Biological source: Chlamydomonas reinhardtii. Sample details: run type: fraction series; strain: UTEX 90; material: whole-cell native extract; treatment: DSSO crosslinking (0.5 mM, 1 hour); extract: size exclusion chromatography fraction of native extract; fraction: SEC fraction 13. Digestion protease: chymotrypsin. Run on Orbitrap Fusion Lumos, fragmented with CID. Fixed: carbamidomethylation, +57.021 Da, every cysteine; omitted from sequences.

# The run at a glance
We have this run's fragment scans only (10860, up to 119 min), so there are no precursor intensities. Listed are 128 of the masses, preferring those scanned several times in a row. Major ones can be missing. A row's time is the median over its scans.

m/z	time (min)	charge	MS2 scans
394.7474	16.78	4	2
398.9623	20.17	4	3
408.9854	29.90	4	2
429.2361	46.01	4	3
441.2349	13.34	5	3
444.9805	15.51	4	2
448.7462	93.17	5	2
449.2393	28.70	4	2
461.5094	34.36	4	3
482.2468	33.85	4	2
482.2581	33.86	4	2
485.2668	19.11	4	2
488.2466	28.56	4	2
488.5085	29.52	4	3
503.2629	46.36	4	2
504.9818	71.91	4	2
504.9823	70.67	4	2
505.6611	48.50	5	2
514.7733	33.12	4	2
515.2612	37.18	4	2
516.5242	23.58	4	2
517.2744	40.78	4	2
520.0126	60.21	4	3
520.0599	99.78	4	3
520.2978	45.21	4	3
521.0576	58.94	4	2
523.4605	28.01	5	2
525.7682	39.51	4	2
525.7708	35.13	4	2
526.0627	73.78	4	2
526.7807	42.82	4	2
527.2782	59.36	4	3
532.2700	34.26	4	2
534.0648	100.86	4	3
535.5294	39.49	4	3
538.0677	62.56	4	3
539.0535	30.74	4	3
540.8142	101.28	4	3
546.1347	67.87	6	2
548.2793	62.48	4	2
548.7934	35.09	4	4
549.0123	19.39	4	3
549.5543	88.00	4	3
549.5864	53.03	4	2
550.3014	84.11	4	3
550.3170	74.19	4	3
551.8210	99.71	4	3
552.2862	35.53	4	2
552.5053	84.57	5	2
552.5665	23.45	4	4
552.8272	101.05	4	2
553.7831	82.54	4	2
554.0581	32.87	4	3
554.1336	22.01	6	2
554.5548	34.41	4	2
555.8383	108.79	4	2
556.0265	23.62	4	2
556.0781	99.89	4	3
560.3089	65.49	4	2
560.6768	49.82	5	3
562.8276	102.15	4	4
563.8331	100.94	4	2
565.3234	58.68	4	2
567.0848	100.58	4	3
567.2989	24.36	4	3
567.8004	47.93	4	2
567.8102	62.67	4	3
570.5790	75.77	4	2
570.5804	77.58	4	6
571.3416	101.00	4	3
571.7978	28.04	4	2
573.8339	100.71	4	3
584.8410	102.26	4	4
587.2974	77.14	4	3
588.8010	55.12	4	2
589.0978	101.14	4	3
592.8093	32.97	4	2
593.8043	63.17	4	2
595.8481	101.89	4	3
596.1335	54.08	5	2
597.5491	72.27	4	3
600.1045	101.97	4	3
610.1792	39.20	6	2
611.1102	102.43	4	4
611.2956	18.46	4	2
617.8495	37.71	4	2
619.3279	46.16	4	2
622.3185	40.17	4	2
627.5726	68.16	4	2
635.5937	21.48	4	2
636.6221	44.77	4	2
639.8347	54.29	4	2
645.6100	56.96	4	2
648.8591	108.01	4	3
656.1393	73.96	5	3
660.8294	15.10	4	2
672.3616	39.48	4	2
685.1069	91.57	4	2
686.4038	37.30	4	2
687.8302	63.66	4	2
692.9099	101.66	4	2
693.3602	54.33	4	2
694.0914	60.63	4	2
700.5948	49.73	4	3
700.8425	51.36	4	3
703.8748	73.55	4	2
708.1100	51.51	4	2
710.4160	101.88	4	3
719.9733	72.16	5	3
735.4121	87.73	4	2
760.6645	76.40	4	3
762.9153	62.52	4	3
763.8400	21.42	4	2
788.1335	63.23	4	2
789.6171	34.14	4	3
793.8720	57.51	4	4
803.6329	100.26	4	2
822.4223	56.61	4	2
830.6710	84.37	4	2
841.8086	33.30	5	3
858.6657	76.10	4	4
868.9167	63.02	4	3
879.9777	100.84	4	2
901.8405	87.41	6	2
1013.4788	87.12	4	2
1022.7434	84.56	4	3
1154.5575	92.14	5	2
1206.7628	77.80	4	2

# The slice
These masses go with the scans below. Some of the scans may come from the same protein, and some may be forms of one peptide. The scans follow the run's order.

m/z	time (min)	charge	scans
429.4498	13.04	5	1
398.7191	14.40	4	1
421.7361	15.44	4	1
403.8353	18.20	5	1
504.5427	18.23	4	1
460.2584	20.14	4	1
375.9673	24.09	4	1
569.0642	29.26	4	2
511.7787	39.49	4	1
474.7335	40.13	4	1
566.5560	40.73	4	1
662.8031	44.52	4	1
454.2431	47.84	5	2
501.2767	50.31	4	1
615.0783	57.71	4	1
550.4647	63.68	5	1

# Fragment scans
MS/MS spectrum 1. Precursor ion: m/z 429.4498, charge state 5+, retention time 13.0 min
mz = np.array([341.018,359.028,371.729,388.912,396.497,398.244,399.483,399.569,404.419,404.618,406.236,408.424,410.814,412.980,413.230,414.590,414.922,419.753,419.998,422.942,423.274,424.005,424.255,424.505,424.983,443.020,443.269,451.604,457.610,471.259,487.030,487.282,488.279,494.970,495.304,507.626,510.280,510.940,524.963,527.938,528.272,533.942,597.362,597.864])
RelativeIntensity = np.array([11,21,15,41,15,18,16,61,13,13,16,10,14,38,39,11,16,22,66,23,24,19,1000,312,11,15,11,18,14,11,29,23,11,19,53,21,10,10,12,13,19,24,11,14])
Candidate: not identified

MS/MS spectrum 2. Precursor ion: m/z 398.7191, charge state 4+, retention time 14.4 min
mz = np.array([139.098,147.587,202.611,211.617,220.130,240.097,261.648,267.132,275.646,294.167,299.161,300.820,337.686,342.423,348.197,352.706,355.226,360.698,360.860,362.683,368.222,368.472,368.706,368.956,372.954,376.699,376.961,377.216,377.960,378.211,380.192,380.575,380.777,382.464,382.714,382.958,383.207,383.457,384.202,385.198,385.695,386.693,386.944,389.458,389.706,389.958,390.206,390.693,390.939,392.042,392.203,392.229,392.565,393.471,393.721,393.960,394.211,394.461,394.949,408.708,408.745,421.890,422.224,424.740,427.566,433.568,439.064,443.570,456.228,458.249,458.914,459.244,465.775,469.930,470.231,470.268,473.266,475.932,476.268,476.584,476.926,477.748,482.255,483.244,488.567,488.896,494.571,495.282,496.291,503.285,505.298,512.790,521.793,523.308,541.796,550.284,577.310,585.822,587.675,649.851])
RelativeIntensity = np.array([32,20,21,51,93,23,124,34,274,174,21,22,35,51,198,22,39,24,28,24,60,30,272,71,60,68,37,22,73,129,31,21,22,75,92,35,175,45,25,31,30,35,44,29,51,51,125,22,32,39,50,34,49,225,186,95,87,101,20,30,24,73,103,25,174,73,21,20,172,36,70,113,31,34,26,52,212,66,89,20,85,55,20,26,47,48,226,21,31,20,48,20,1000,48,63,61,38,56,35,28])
Candidate: RHQQPPYVPRRAS
Confidence in the match: fairly high, 90%
Protein: Phototropin (PHOT, Q8LPD9)
Annotation:
b2++: 147.587
b3-H2O++: 202.611
b3++: 211.617
b4-NH3++: 267.132
b4++: 275.646
b2+: 294.167
y9+++: 348.197
precursor-NH3++++: 394.461
b3+: 422.224
y7++: 424.740
y11+++: 433.568
y8++: 473.266
y9-H2O++: 512.790
y9++: 521.793
b4+: 550.284
y10-NH3++: 577.310
y10++: 585.822
y11++: 649.851

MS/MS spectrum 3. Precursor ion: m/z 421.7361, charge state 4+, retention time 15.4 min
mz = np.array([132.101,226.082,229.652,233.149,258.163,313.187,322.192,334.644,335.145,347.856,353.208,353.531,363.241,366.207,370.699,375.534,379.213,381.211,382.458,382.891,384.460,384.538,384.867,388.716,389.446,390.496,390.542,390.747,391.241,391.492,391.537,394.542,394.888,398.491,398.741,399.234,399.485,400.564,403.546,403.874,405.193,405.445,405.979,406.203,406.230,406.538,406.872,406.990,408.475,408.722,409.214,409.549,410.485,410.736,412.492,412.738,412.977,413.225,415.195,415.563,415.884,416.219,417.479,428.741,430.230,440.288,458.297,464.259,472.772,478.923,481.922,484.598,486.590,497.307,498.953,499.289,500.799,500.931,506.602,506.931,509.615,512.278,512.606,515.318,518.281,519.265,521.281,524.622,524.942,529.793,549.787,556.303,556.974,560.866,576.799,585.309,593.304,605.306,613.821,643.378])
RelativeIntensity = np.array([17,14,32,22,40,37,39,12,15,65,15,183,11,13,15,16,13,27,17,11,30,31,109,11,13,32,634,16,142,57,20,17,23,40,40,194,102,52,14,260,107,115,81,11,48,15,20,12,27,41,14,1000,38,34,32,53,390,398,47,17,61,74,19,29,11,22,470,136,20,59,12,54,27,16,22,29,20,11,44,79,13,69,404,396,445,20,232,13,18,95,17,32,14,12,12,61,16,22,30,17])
Candidate: SIRRAGSAGANQGPKTL
Confidence in the match: fairly high, 90%
Protein: Coatomer subunit alpha (CHLRE_13g565850v5, A0A2K3CZA0)
Annotation:
y1+: 132.101
y4++: 229.652
y2+: 233.149
y5++: 258.163
y6-H2O++: 313.187
y6++: 322.192
b11+++: 347.856
y7-NH3++: 370.699
y7++: 379.213
b12+++: 390.542
b13+++: 409.549
precursor-NH3++++: 417.479
b9++: 428.741
y4-H2O+: 440.288
y4+: 458.297
b10++: 464.259
b15+++: 484.598
y5-H2O+: 497.307
b11-H2O++: 512.278
y5+: 515.318
b16+++: 518.281
b11++: 521.281
b12-NH3++: 576.799
b12++: 585.309
b13-NH3++: 605.306
b13++: 613.821
y6+: 643.378

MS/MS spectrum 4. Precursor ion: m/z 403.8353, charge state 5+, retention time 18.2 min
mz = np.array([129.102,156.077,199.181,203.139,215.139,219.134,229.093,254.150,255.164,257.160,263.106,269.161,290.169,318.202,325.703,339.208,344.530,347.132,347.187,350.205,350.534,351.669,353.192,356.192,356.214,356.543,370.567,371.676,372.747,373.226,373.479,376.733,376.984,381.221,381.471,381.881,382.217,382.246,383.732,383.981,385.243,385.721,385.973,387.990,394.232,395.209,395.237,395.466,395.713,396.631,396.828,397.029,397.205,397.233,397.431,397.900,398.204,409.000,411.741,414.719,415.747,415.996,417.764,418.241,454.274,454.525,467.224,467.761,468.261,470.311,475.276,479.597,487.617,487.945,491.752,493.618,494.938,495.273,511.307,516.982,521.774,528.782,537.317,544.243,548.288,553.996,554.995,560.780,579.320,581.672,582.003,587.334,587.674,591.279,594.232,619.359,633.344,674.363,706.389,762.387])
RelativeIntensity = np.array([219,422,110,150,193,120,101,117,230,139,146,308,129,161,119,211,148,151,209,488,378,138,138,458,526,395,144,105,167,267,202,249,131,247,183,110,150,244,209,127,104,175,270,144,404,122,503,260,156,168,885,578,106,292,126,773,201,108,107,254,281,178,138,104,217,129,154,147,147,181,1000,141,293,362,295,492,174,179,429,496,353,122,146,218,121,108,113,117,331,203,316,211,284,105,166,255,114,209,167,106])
Candidate: SKHAIIIADKRLGGAQTVH
Confidence in the match: high, 99%
Protein: Coatomer subunit alpha (CHLRE_13g565850v5, A0A2K3CZA0)
Annotation:
y1+: 156.077
b7+++: 255.164
b5++: 269.161
b6++: 325.703
b3+: 353.192
y3+: 356.192
y10+++: 356.214
b7++: 382.246
b8++: 417.764
y4-NH3+: 467.224
b9++: 475.276
y14+++: 493.618
b15+++: 511.307
b5+: 537.317
b16+++: 553.996
y16+++: 554.995
b17+++: 587.674

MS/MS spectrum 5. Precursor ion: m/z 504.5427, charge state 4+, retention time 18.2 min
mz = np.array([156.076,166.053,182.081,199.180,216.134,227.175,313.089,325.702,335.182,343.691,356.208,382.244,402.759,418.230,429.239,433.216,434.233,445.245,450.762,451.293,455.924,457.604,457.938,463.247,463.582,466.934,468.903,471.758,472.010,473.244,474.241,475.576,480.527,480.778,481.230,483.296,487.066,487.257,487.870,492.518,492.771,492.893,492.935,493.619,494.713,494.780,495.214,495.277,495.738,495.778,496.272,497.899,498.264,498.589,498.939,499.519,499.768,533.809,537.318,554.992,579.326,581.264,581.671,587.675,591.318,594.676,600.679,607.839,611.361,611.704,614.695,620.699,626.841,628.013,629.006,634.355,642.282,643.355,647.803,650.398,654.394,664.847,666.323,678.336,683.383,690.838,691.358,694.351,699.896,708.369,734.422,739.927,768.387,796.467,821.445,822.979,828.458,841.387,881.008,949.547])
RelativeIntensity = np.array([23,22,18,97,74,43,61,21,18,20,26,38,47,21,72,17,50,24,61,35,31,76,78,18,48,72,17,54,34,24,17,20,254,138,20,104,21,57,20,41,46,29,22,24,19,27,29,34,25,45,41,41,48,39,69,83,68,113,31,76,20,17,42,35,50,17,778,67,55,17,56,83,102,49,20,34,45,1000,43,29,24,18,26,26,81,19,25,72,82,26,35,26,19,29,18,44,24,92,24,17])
The same neutral mass as scan 4, in a different charge state and at about the same time. Shared peaks include that scan's b5+, b6++, b7++, b17+++, y1+, y10+++, y14+++ and y16+++.
Candidate: SKHAIIIADKRLGGAQTVH
Confidence in the match: high, 99%
Protein: Coatomer subunit alpha (CHLRE_13g565850v5, A0A2K3CZA0)
Annotation:
y1+: 156.076
b2+: 216.134
b6++: 325.702
b3-H2O+: 335.182
y10+++: 356.208
b7++: 382.244
y12+++: 418.230
y17++++: 450.762
y13+++: 455.924
y14+++: 493.619
y10++: 533.809
b5+: 537.318
y16+++: 554.992
b17+++: 587.675
y11++: 591.318
y17+++: 600.679
b18+++: 620.699
y12++: 626.841
b6+: 650.398
y13++: 683.383
y14++: 739.927
y15++: 796.467
y16-H2O++: 822.979
b17++: 881.008
b9+: 949.547

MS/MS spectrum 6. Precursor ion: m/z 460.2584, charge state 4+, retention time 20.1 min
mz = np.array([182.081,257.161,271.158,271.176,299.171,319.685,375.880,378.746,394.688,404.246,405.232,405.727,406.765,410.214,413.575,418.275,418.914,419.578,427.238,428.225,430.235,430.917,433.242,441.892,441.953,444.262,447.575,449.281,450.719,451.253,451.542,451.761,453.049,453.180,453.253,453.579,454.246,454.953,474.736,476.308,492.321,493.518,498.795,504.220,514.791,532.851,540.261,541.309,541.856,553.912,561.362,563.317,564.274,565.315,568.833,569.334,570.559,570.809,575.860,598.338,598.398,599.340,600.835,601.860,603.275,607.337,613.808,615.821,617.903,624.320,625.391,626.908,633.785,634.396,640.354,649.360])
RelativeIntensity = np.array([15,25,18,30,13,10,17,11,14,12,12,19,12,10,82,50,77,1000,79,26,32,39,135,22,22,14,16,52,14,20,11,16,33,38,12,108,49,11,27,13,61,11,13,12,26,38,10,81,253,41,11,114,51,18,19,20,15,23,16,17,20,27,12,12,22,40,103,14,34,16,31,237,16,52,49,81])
Candidate: ERAALPATPEEERKKL
Confidence in the match: fairly high, 90%
Protein: NADH:ubiquinone reductase (non-electrogenic) (CHLRE_19g750547v5, A0A2K3CNE3)
Annotation:
b5++: 271.158
b6++: 319.685
b8++: 405.727
b4-H2O+: 410.214
b4+: 428.225
y11+++: 433.242
y8++: 514.791
b5+: 541.309
y9++: 565.315
y10++: 600.835
y11-H2O++: 640.354
y11++: 649.360

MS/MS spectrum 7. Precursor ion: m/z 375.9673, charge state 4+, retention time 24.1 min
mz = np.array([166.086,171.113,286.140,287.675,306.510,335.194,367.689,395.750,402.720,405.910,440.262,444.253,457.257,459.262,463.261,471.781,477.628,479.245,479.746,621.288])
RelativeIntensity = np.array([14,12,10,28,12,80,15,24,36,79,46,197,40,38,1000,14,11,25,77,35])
Candidate: LGDGLKITEGSRVR
Confidence in the match: fairly high, 90%
Protein: ATP synthase subunit alpha, chloroplastic (atpA, P26526)
Annotation:
b2+: 171.113
b3+: 286.140
y5++: 287.675
y8+++: 306.510
y7++: 402.720
y11+++: 405.910
y12+++: 444.253
y8++: 459.262
y13+++: 463.261

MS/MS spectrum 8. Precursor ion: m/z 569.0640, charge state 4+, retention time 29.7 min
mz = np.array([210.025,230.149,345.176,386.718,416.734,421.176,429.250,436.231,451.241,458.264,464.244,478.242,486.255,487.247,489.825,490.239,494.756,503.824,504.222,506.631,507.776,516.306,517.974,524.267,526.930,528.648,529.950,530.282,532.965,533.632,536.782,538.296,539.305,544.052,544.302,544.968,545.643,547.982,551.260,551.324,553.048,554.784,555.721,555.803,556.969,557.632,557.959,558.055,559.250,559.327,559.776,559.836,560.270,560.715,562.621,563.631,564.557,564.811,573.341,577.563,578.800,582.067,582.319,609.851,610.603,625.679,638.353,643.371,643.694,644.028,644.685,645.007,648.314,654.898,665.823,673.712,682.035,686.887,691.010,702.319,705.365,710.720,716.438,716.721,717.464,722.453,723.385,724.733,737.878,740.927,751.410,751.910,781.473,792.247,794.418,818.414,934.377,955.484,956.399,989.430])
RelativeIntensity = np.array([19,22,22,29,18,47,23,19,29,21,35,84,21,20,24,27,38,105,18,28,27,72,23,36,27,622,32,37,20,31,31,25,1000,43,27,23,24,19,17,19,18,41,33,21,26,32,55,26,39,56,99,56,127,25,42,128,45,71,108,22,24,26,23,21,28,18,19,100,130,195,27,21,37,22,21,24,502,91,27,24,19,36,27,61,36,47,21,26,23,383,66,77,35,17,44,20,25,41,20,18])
Candidate: TKDSRAIESPAPGIVARRSVY
Confidence in the match: fairly high, 90%
Protein: ATP synthase subunit alpha, chloroplastic (atpA, P26526)
Annotation:
b2+: 230.149
b3+: 345.176
b7++: 386.718
y12+++: 429.250
b8++: 451.241
y13+++: 458.264
b9++: 494.756
y10++: 559.327
precursor-H2O++++: 564.557
precursor-NH3++++: 564.811
b11++: 578.800
y12++: 643.371
y18+++: 643.694
y18+++ iso1: 644.028
y19+++: 682.035
y13++: 686.887
y20+++: 724.733

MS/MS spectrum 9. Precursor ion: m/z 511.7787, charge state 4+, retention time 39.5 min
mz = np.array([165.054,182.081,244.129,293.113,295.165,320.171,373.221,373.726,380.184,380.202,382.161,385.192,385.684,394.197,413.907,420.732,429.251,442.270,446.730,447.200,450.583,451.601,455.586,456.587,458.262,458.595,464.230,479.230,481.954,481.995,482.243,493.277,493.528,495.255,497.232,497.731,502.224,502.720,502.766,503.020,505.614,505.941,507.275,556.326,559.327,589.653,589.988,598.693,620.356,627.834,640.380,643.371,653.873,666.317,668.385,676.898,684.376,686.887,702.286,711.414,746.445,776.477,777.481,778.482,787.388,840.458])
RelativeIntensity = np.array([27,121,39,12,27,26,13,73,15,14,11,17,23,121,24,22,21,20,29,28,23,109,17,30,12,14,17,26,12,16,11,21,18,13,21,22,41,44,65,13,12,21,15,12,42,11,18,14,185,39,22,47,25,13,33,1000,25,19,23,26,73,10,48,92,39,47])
Compared with scan 8, this peptide measures about 229.14 Da lighter. The peaks in common include scan 8's y10++, y12++, y12+++, y13++ and y13+++. Shifted by that mass, divided by the ion's charge: that scan's b9++ to 380.184 (b7++ here), b11++ to 464.230 (b9++ here).
Candidate: DSRAIESPAPGIVARRSVY
Confidence in the match: low, 60%
Protein: ATP synthase subunit alpha, chloroplastic (atpA, P26526), if the peptide is right
Annotation:
y1+: 182.081
y10+++: 373.221
b7++: 380.184
y12+++: 429.251
y13+++: 458.262
y13+++ iso1: 458.595
b9++: 464.230
precursor-H2O++++: 507.275
y10++: 559.327
y12++: 643.371
y13++: 686.887

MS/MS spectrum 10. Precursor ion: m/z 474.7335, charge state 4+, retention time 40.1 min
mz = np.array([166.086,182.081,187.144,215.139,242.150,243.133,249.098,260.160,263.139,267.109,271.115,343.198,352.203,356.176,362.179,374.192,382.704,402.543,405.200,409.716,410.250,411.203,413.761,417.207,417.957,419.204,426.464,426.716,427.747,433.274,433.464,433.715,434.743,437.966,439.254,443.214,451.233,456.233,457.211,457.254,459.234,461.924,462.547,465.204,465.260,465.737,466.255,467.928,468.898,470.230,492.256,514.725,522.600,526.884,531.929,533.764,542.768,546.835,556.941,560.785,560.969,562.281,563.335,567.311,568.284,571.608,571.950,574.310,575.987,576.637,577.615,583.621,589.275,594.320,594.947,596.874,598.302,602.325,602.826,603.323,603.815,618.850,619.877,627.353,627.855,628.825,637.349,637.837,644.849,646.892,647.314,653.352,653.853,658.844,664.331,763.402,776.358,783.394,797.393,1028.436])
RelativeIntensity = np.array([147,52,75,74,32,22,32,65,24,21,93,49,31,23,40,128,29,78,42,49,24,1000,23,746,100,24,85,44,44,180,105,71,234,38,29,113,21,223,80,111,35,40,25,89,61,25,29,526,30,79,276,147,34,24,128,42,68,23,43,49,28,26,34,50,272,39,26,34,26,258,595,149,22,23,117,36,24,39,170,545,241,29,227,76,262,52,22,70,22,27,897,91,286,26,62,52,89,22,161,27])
Candidate: IDRFDEHDGPVRGVHF
Confidence in the match: high, 99%
Protein: Coatomer subunit alpha (CHLRE_13g565850v5, A0A2K3CZA0)
Annotation:
y1+: 166.086
y10+++: 374.192
internal GPVR: 410.250
y11+++: 417.207
internal DRF: 419.204
y8++: 434.743
b7++: 457.211
y4+: 459.234
precursor-H2O++++: 470.230
y9++: 492.256
b8++: 514.725
b14+++: 531.929
y10++: 560.785
b15+++: 577.615
y15+++: 594.947
b5+: 647.314
b6+: 776.358
b14++: 797.393
b8+: 1028.436

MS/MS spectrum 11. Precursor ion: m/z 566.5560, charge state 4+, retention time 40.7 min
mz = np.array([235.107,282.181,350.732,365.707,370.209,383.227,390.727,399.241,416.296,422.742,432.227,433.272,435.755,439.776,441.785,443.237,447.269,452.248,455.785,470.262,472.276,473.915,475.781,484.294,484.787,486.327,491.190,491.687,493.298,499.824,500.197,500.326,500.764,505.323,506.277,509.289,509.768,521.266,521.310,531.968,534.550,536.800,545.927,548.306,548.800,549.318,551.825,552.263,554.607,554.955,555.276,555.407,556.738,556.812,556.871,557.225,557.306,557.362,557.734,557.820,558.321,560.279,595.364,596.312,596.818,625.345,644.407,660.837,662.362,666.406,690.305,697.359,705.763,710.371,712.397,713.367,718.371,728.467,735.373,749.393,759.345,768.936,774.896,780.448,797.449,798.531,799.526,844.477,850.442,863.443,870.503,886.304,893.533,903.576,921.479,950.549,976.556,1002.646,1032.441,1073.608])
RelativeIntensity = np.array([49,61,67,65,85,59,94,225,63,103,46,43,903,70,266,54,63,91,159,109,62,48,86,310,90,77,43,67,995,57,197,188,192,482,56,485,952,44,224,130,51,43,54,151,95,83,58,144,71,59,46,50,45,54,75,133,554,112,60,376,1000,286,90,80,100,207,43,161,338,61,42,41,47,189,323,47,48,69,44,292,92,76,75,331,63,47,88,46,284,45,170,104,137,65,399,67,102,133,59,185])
Candidate: TGKTITLEVESSDTIENVKAK
Confidence in the match: low, 40%
Protein: Ubiquitin-ribosomal protein eL40z fusion protein (UBI1, P0CH11), if the peptide is right
Annotation:
b4-H2O+: 370.209
b8++: 422.742
b9++: 472.276
y13+++: 473.915
y9-NH3++: 500.764
y9++: 509.289
b10++: 536.800
y11++: 596.312
y11++ iso1: 596.818
y12++: 660.837
y13++: 710.371
y14++: 774.896
b8+: 844.477

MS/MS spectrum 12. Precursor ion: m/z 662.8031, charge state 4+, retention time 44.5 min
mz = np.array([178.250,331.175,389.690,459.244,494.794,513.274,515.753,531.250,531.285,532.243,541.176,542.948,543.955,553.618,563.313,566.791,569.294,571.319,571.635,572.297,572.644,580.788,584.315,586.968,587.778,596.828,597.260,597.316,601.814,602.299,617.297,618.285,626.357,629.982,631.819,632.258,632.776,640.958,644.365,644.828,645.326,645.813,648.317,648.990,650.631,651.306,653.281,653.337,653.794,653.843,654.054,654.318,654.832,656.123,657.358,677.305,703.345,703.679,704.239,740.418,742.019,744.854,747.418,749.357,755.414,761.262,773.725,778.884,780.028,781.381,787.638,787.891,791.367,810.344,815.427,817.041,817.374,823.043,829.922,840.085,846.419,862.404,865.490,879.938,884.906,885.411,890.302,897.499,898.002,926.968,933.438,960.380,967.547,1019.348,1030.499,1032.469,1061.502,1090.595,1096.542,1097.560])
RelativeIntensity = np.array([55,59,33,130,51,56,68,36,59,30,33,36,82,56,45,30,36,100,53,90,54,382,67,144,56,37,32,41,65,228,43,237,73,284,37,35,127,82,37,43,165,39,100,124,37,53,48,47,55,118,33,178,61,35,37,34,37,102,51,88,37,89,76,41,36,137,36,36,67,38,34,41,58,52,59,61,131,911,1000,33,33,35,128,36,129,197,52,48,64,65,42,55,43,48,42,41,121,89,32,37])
Candidate: KFKVKEIDPGTGEAEEEGYDDEY
Confidence in the match: fairly high, 90%
Protein: Coatomer subunit gamma (CHLRE_06g310750v5, A0A2K3DRN1)
Annotation:
b8++: 494.794
y4+: 541.176
b15+++: 543.955
b10-NH3++: 563.313
b16+++: 586.968
b17+++: 629.982
b18+++: 648.990
b19+++: 703.345
y5+: 704.239
y6+: 761.262
b21+++: 780.028
b15++: 815.427
b22+++: 823.043
y7+: 890.302
y8+: 1019.348

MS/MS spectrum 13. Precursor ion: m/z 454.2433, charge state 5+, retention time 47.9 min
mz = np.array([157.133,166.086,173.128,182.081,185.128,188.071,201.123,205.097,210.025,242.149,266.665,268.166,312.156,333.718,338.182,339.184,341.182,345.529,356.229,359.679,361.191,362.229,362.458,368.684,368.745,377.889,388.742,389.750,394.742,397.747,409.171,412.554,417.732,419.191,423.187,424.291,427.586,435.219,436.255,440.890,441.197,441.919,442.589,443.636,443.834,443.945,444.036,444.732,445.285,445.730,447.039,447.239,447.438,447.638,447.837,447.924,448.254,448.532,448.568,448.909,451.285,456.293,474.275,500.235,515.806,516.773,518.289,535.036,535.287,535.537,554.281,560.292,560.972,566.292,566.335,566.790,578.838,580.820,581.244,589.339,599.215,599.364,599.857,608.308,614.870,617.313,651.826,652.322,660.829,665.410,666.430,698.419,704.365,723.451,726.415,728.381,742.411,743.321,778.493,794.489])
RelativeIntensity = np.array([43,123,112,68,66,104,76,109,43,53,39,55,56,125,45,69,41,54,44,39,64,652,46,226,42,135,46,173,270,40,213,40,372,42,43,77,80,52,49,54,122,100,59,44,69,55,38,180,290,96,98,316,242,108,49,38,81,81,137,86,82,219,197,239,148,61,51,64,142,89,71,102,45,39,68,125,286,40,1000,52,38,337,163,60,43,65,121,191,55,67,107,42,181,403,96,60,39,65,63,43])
Candidate: HARQDLIISNSEDKSIRVW
Confidence in the match: fairly high, 90%
Protein: Coatomer subunit alpha (CHLRE_13g565850v5, A0A2K3CZA0)
Annotation:
y1+: 205.097
b9+++: 345.529
b6++: 361.191
y6++: 394.742
b11+++: 412.554
b7++: 417.732
y11+++: 440.890
b8++: 474.275
y8++: 516.773
y9++: 560.292
y10-H2O++: 608.308
y10++: 617.313
y11-H2O++: 651.826
y11-NH3++: 652.322
y11++: 660.829

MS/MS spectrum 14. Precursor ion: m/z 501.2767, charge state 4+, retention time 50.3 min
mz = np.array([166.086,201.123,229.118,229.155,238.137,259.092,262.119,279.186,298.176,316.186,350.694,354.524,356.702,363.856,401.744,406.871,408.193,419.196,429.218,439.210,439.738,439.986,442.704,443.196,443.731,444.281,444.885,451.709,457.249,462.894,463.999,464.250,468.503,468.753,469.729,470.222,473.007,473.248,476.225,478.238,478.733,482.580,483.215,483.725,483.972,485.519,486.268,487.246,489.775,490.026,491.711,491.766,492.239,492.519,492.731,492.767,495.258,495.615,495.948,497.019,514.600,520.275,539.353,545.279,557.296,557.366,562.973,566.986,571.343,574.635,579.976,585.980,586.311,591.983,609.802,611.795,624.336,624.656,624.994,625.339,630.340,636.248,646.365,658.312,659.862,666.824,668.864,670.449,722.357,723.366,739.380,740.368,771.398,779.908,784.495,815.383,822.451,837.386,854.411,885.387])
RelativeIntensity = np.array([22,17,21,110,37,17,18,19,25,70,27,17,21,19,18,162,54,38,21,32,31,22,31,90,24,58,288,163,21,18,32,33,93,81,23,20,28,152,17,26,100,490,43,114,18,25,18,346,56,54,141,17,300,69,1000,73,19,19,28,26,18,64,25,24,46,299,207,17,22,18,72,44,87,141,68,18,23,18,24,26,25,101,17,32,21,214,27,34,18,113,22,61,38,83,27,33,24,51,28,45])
Candidate: RGARRDETFENIIKSPL
Confidence in the match: high, 99%
Protein: Phototropin (PHOT, Q8LPD9)
Annotation:
y2+: 229.155
b6+++: 238.137
y5++: 279.186
y3-H2O+: 298.176
y3+: 316.186
b6++: 356.702
b9+++: 363.856
b10+++: 406.871
y4+: 444.281
b11+++: 444.885
b12+++: 482.580
precursor-NH3++++: 497.019
b13+++: 520.275
y5-H2O+: 539.353
b9++: 545.279
y5+: 557.366
b14+++: 562.973
b15+++: 591.983
b10++: 609.802
b16+++: 624.336
b11-NH3++: 658.312
b11++: 666.824
y6+: 670.449
b12++: 723.366
b13-NH3++: 771.398
b13++: 779.908
y7+: 784.495

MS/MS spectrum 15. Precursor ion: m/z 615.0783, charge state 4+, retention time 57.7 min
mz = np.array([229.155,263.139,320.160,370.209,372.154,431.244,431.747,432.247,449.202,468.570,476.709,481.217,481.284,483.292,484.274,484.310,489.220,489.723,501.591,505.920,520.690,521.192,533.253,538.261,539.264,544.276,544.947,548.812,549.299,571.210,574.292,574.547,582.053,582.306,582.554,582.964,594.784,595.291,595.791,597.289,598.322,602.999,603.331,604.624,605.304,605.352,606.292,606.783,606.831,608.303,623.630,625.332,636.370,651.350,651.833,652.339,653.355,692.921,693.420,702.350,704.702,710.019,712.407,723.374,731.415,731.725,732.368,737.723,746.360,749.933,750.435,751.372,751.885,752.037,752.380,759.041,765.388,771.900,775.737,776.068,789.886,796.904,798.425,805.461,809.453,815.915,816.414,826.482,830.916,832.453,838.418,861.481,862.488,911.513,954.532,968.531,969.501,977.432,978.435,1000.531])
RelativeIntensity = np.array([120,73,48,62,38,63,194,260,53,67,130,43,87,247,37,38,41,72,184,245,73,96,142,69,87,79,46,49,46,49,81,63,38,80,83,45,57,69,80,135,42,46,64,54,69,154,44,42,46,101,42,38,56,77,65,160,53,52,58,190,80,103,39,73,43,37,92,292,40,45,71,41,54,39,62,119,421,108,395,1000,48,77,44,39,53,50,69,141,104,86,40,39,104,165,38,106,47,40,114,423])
Candidate: HLEQLEGKAGGPDAVQPRLDVNL selected as M+1
Confidence in the match: very low, 25%
Protein: Coatomer subunit gamma (CHLRE_06g310750v5, A0A2K3DRN1), if the peptide is right
Annotation:
b14+++: 468.570
b15+++: 501.591
b16+++: 544.276
b5-H2O+: 603.331
b14++: 702.350
b20+++: 704.702
y6-NH3+: 712.407
b6-H2O+: 732.368
b21+++: 737.723
b15++: 751.885
b22+++: 775.737
b22+++ iso1: 776.068
y7-NH3+: 809.453
b16++: 815.915
b16++ iso1: 816.414
y7+: 826.482
y8+: 954.532

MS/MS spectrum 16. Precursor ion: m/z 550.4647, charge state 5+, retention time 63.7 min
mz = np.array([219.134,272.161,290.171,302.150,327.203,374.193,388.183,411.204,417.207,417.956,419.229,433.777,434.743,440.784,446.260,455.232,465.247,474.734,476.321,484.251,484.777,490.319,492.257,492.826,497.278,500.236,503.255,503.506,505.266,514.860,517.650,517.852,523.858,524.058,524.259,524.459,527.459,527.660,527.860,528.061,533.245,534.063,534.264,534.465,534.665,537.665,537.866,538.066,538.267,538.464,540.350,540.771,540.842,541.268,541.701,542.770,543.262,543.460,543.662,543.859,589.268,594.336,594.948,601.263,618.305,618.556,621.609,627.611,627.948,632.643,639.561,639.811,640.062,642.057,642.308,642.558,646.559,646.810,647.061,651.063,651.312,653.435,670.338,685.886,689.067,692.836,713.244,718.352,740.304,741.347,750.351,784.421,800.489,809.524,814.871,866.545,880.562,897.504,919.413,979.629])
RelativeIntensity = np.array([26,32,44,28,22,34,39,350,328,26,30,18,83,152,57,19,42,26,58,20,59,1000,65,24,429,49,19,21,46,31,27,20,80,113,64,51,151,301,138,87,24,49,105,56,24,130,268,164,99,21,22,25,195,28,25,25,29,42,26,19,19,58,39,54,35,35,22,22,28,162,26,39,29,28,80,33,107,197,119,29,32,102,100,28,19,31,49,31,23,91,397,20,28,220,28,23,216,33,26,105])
Against scan 10, this peptide measures about 852.38 Da heavier. The peaks in common include scan 10's y8++, y9++, y10+++, y11+++ and y15+++.
Candidate: DYRM(+15.99)GTLIDRFDEHDGPVRGVHF
Confidence in the match: fairly high, 90%
Protein: Coatomer subunit alpha (CHLRE_13g565850v5, A0A2K3CZA0)
Annotation:
y10+++: 374.193
y11+++: 417.207
y8++: 434.743
b8-H2O++: 474.734
y9++: 492.257
y22^5: 527.459
y22^5 iso1: 527.660
y22^5 iso2: 527.860
y22^5 iso3: 528.061
precursor-CH4SO^5: 537.665
precursor-CH4SO^5 iso1: 537.866
precursor-CH4SO^5 iso2: 538.066
precursor-CH4SO^5 iso3: 538.267
b14+++: 589.268
y15+++: 594.948
b15+++: 627.611
b15+++ iso1: 627.948
y16+++: 632.643
y17+++: 670.338
b11++: 692.836
b6+: 740.304
b12-H2O++: 741.347
b12++: 750.351
b13++: 814.871

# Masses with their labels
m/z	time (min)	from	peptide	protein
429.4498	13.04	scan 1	unassigned	-
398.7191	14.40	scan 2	RHQQPPYVPRRAS	PHOT
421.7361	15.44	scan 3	SIRRAGSAGANQGPKTL	Coatomer subunit alpha (A0A2K3CZA0)
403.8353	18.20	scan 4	SKHAIIIADKRLGGAQTVH	Coatomer subunit alpha (A0A2K3CZA0)
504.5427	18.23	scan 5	SKHAIIIADKRLGGAQTVH	Coatomer subunit alpha (A0A2K3CZA0)
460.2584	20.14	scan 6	ERAALPATPEEERKKL	NADH:ubiquinone reductase (non-electrogenic) (A0A2K3CNE3)
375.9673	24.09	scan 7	LGDGLKITEGSRVR	atpA
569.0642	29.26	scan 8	TKDSRAIESPAPGIVARRSVY	atpA
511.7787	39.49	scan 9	DSRAIESPAPGIVARRSVY (uncertain)	atpA, if the peptide is right
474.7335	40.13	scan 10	IDRFDEHDGPVRGVHF	Coatomer subunit alpha (A0A2K3CZA0)
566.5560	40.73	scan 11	TGKTITLEVESSDTIENVKAK (only a guess)	UBI1, if the peptide is right
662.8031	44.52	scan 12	KFKVKEIDPGTGEAEEEGYDDEY	Coatomer subunit gamma (A0A2K3DRN1)
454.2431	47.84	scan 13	HARQDLIISNSEDKSIRVW	Coatomer subunit alpha (A0A2K3CZA0)
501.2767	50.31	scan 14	RGARRDETFENIIKSPL	PHOT
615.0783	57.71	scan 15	HLEQLEGKAGGPDAVQPRLDVNL selected as M+1 (only a guess)	Coatomer subunit gamma (A0A2K3DRN1), if the peptide is right
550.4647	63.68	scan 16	DYRM(+15.99)GTLIDRFDEHDGPVRGVHF	Coatomer subunit alpha (A0A2K3CZA0)

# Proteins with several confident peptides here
- Scans 2 and 14: 2 peptides of Phototropin (PHOT, Q8LPD9). These scans cover residues 653-669 and 721-733 of its 749 residues.
- Scans 3, 4, 5, 10, 13 and 16: 5 peptides of Coatomer subunit alpha (CHLRE_13g565850v5, A0A2K3CZA0). These scans cover residues 37-59, 258-276, 356-372 and 510-528 of its 1245 residues.
- Scans 7 and 8: 2 peptides of ATP synthase subunit alpha, chloroplastic (atpA, P26526). These scans cover residues 77-90 and 124-144 of its 508 residues. Scan 9 may belong here too.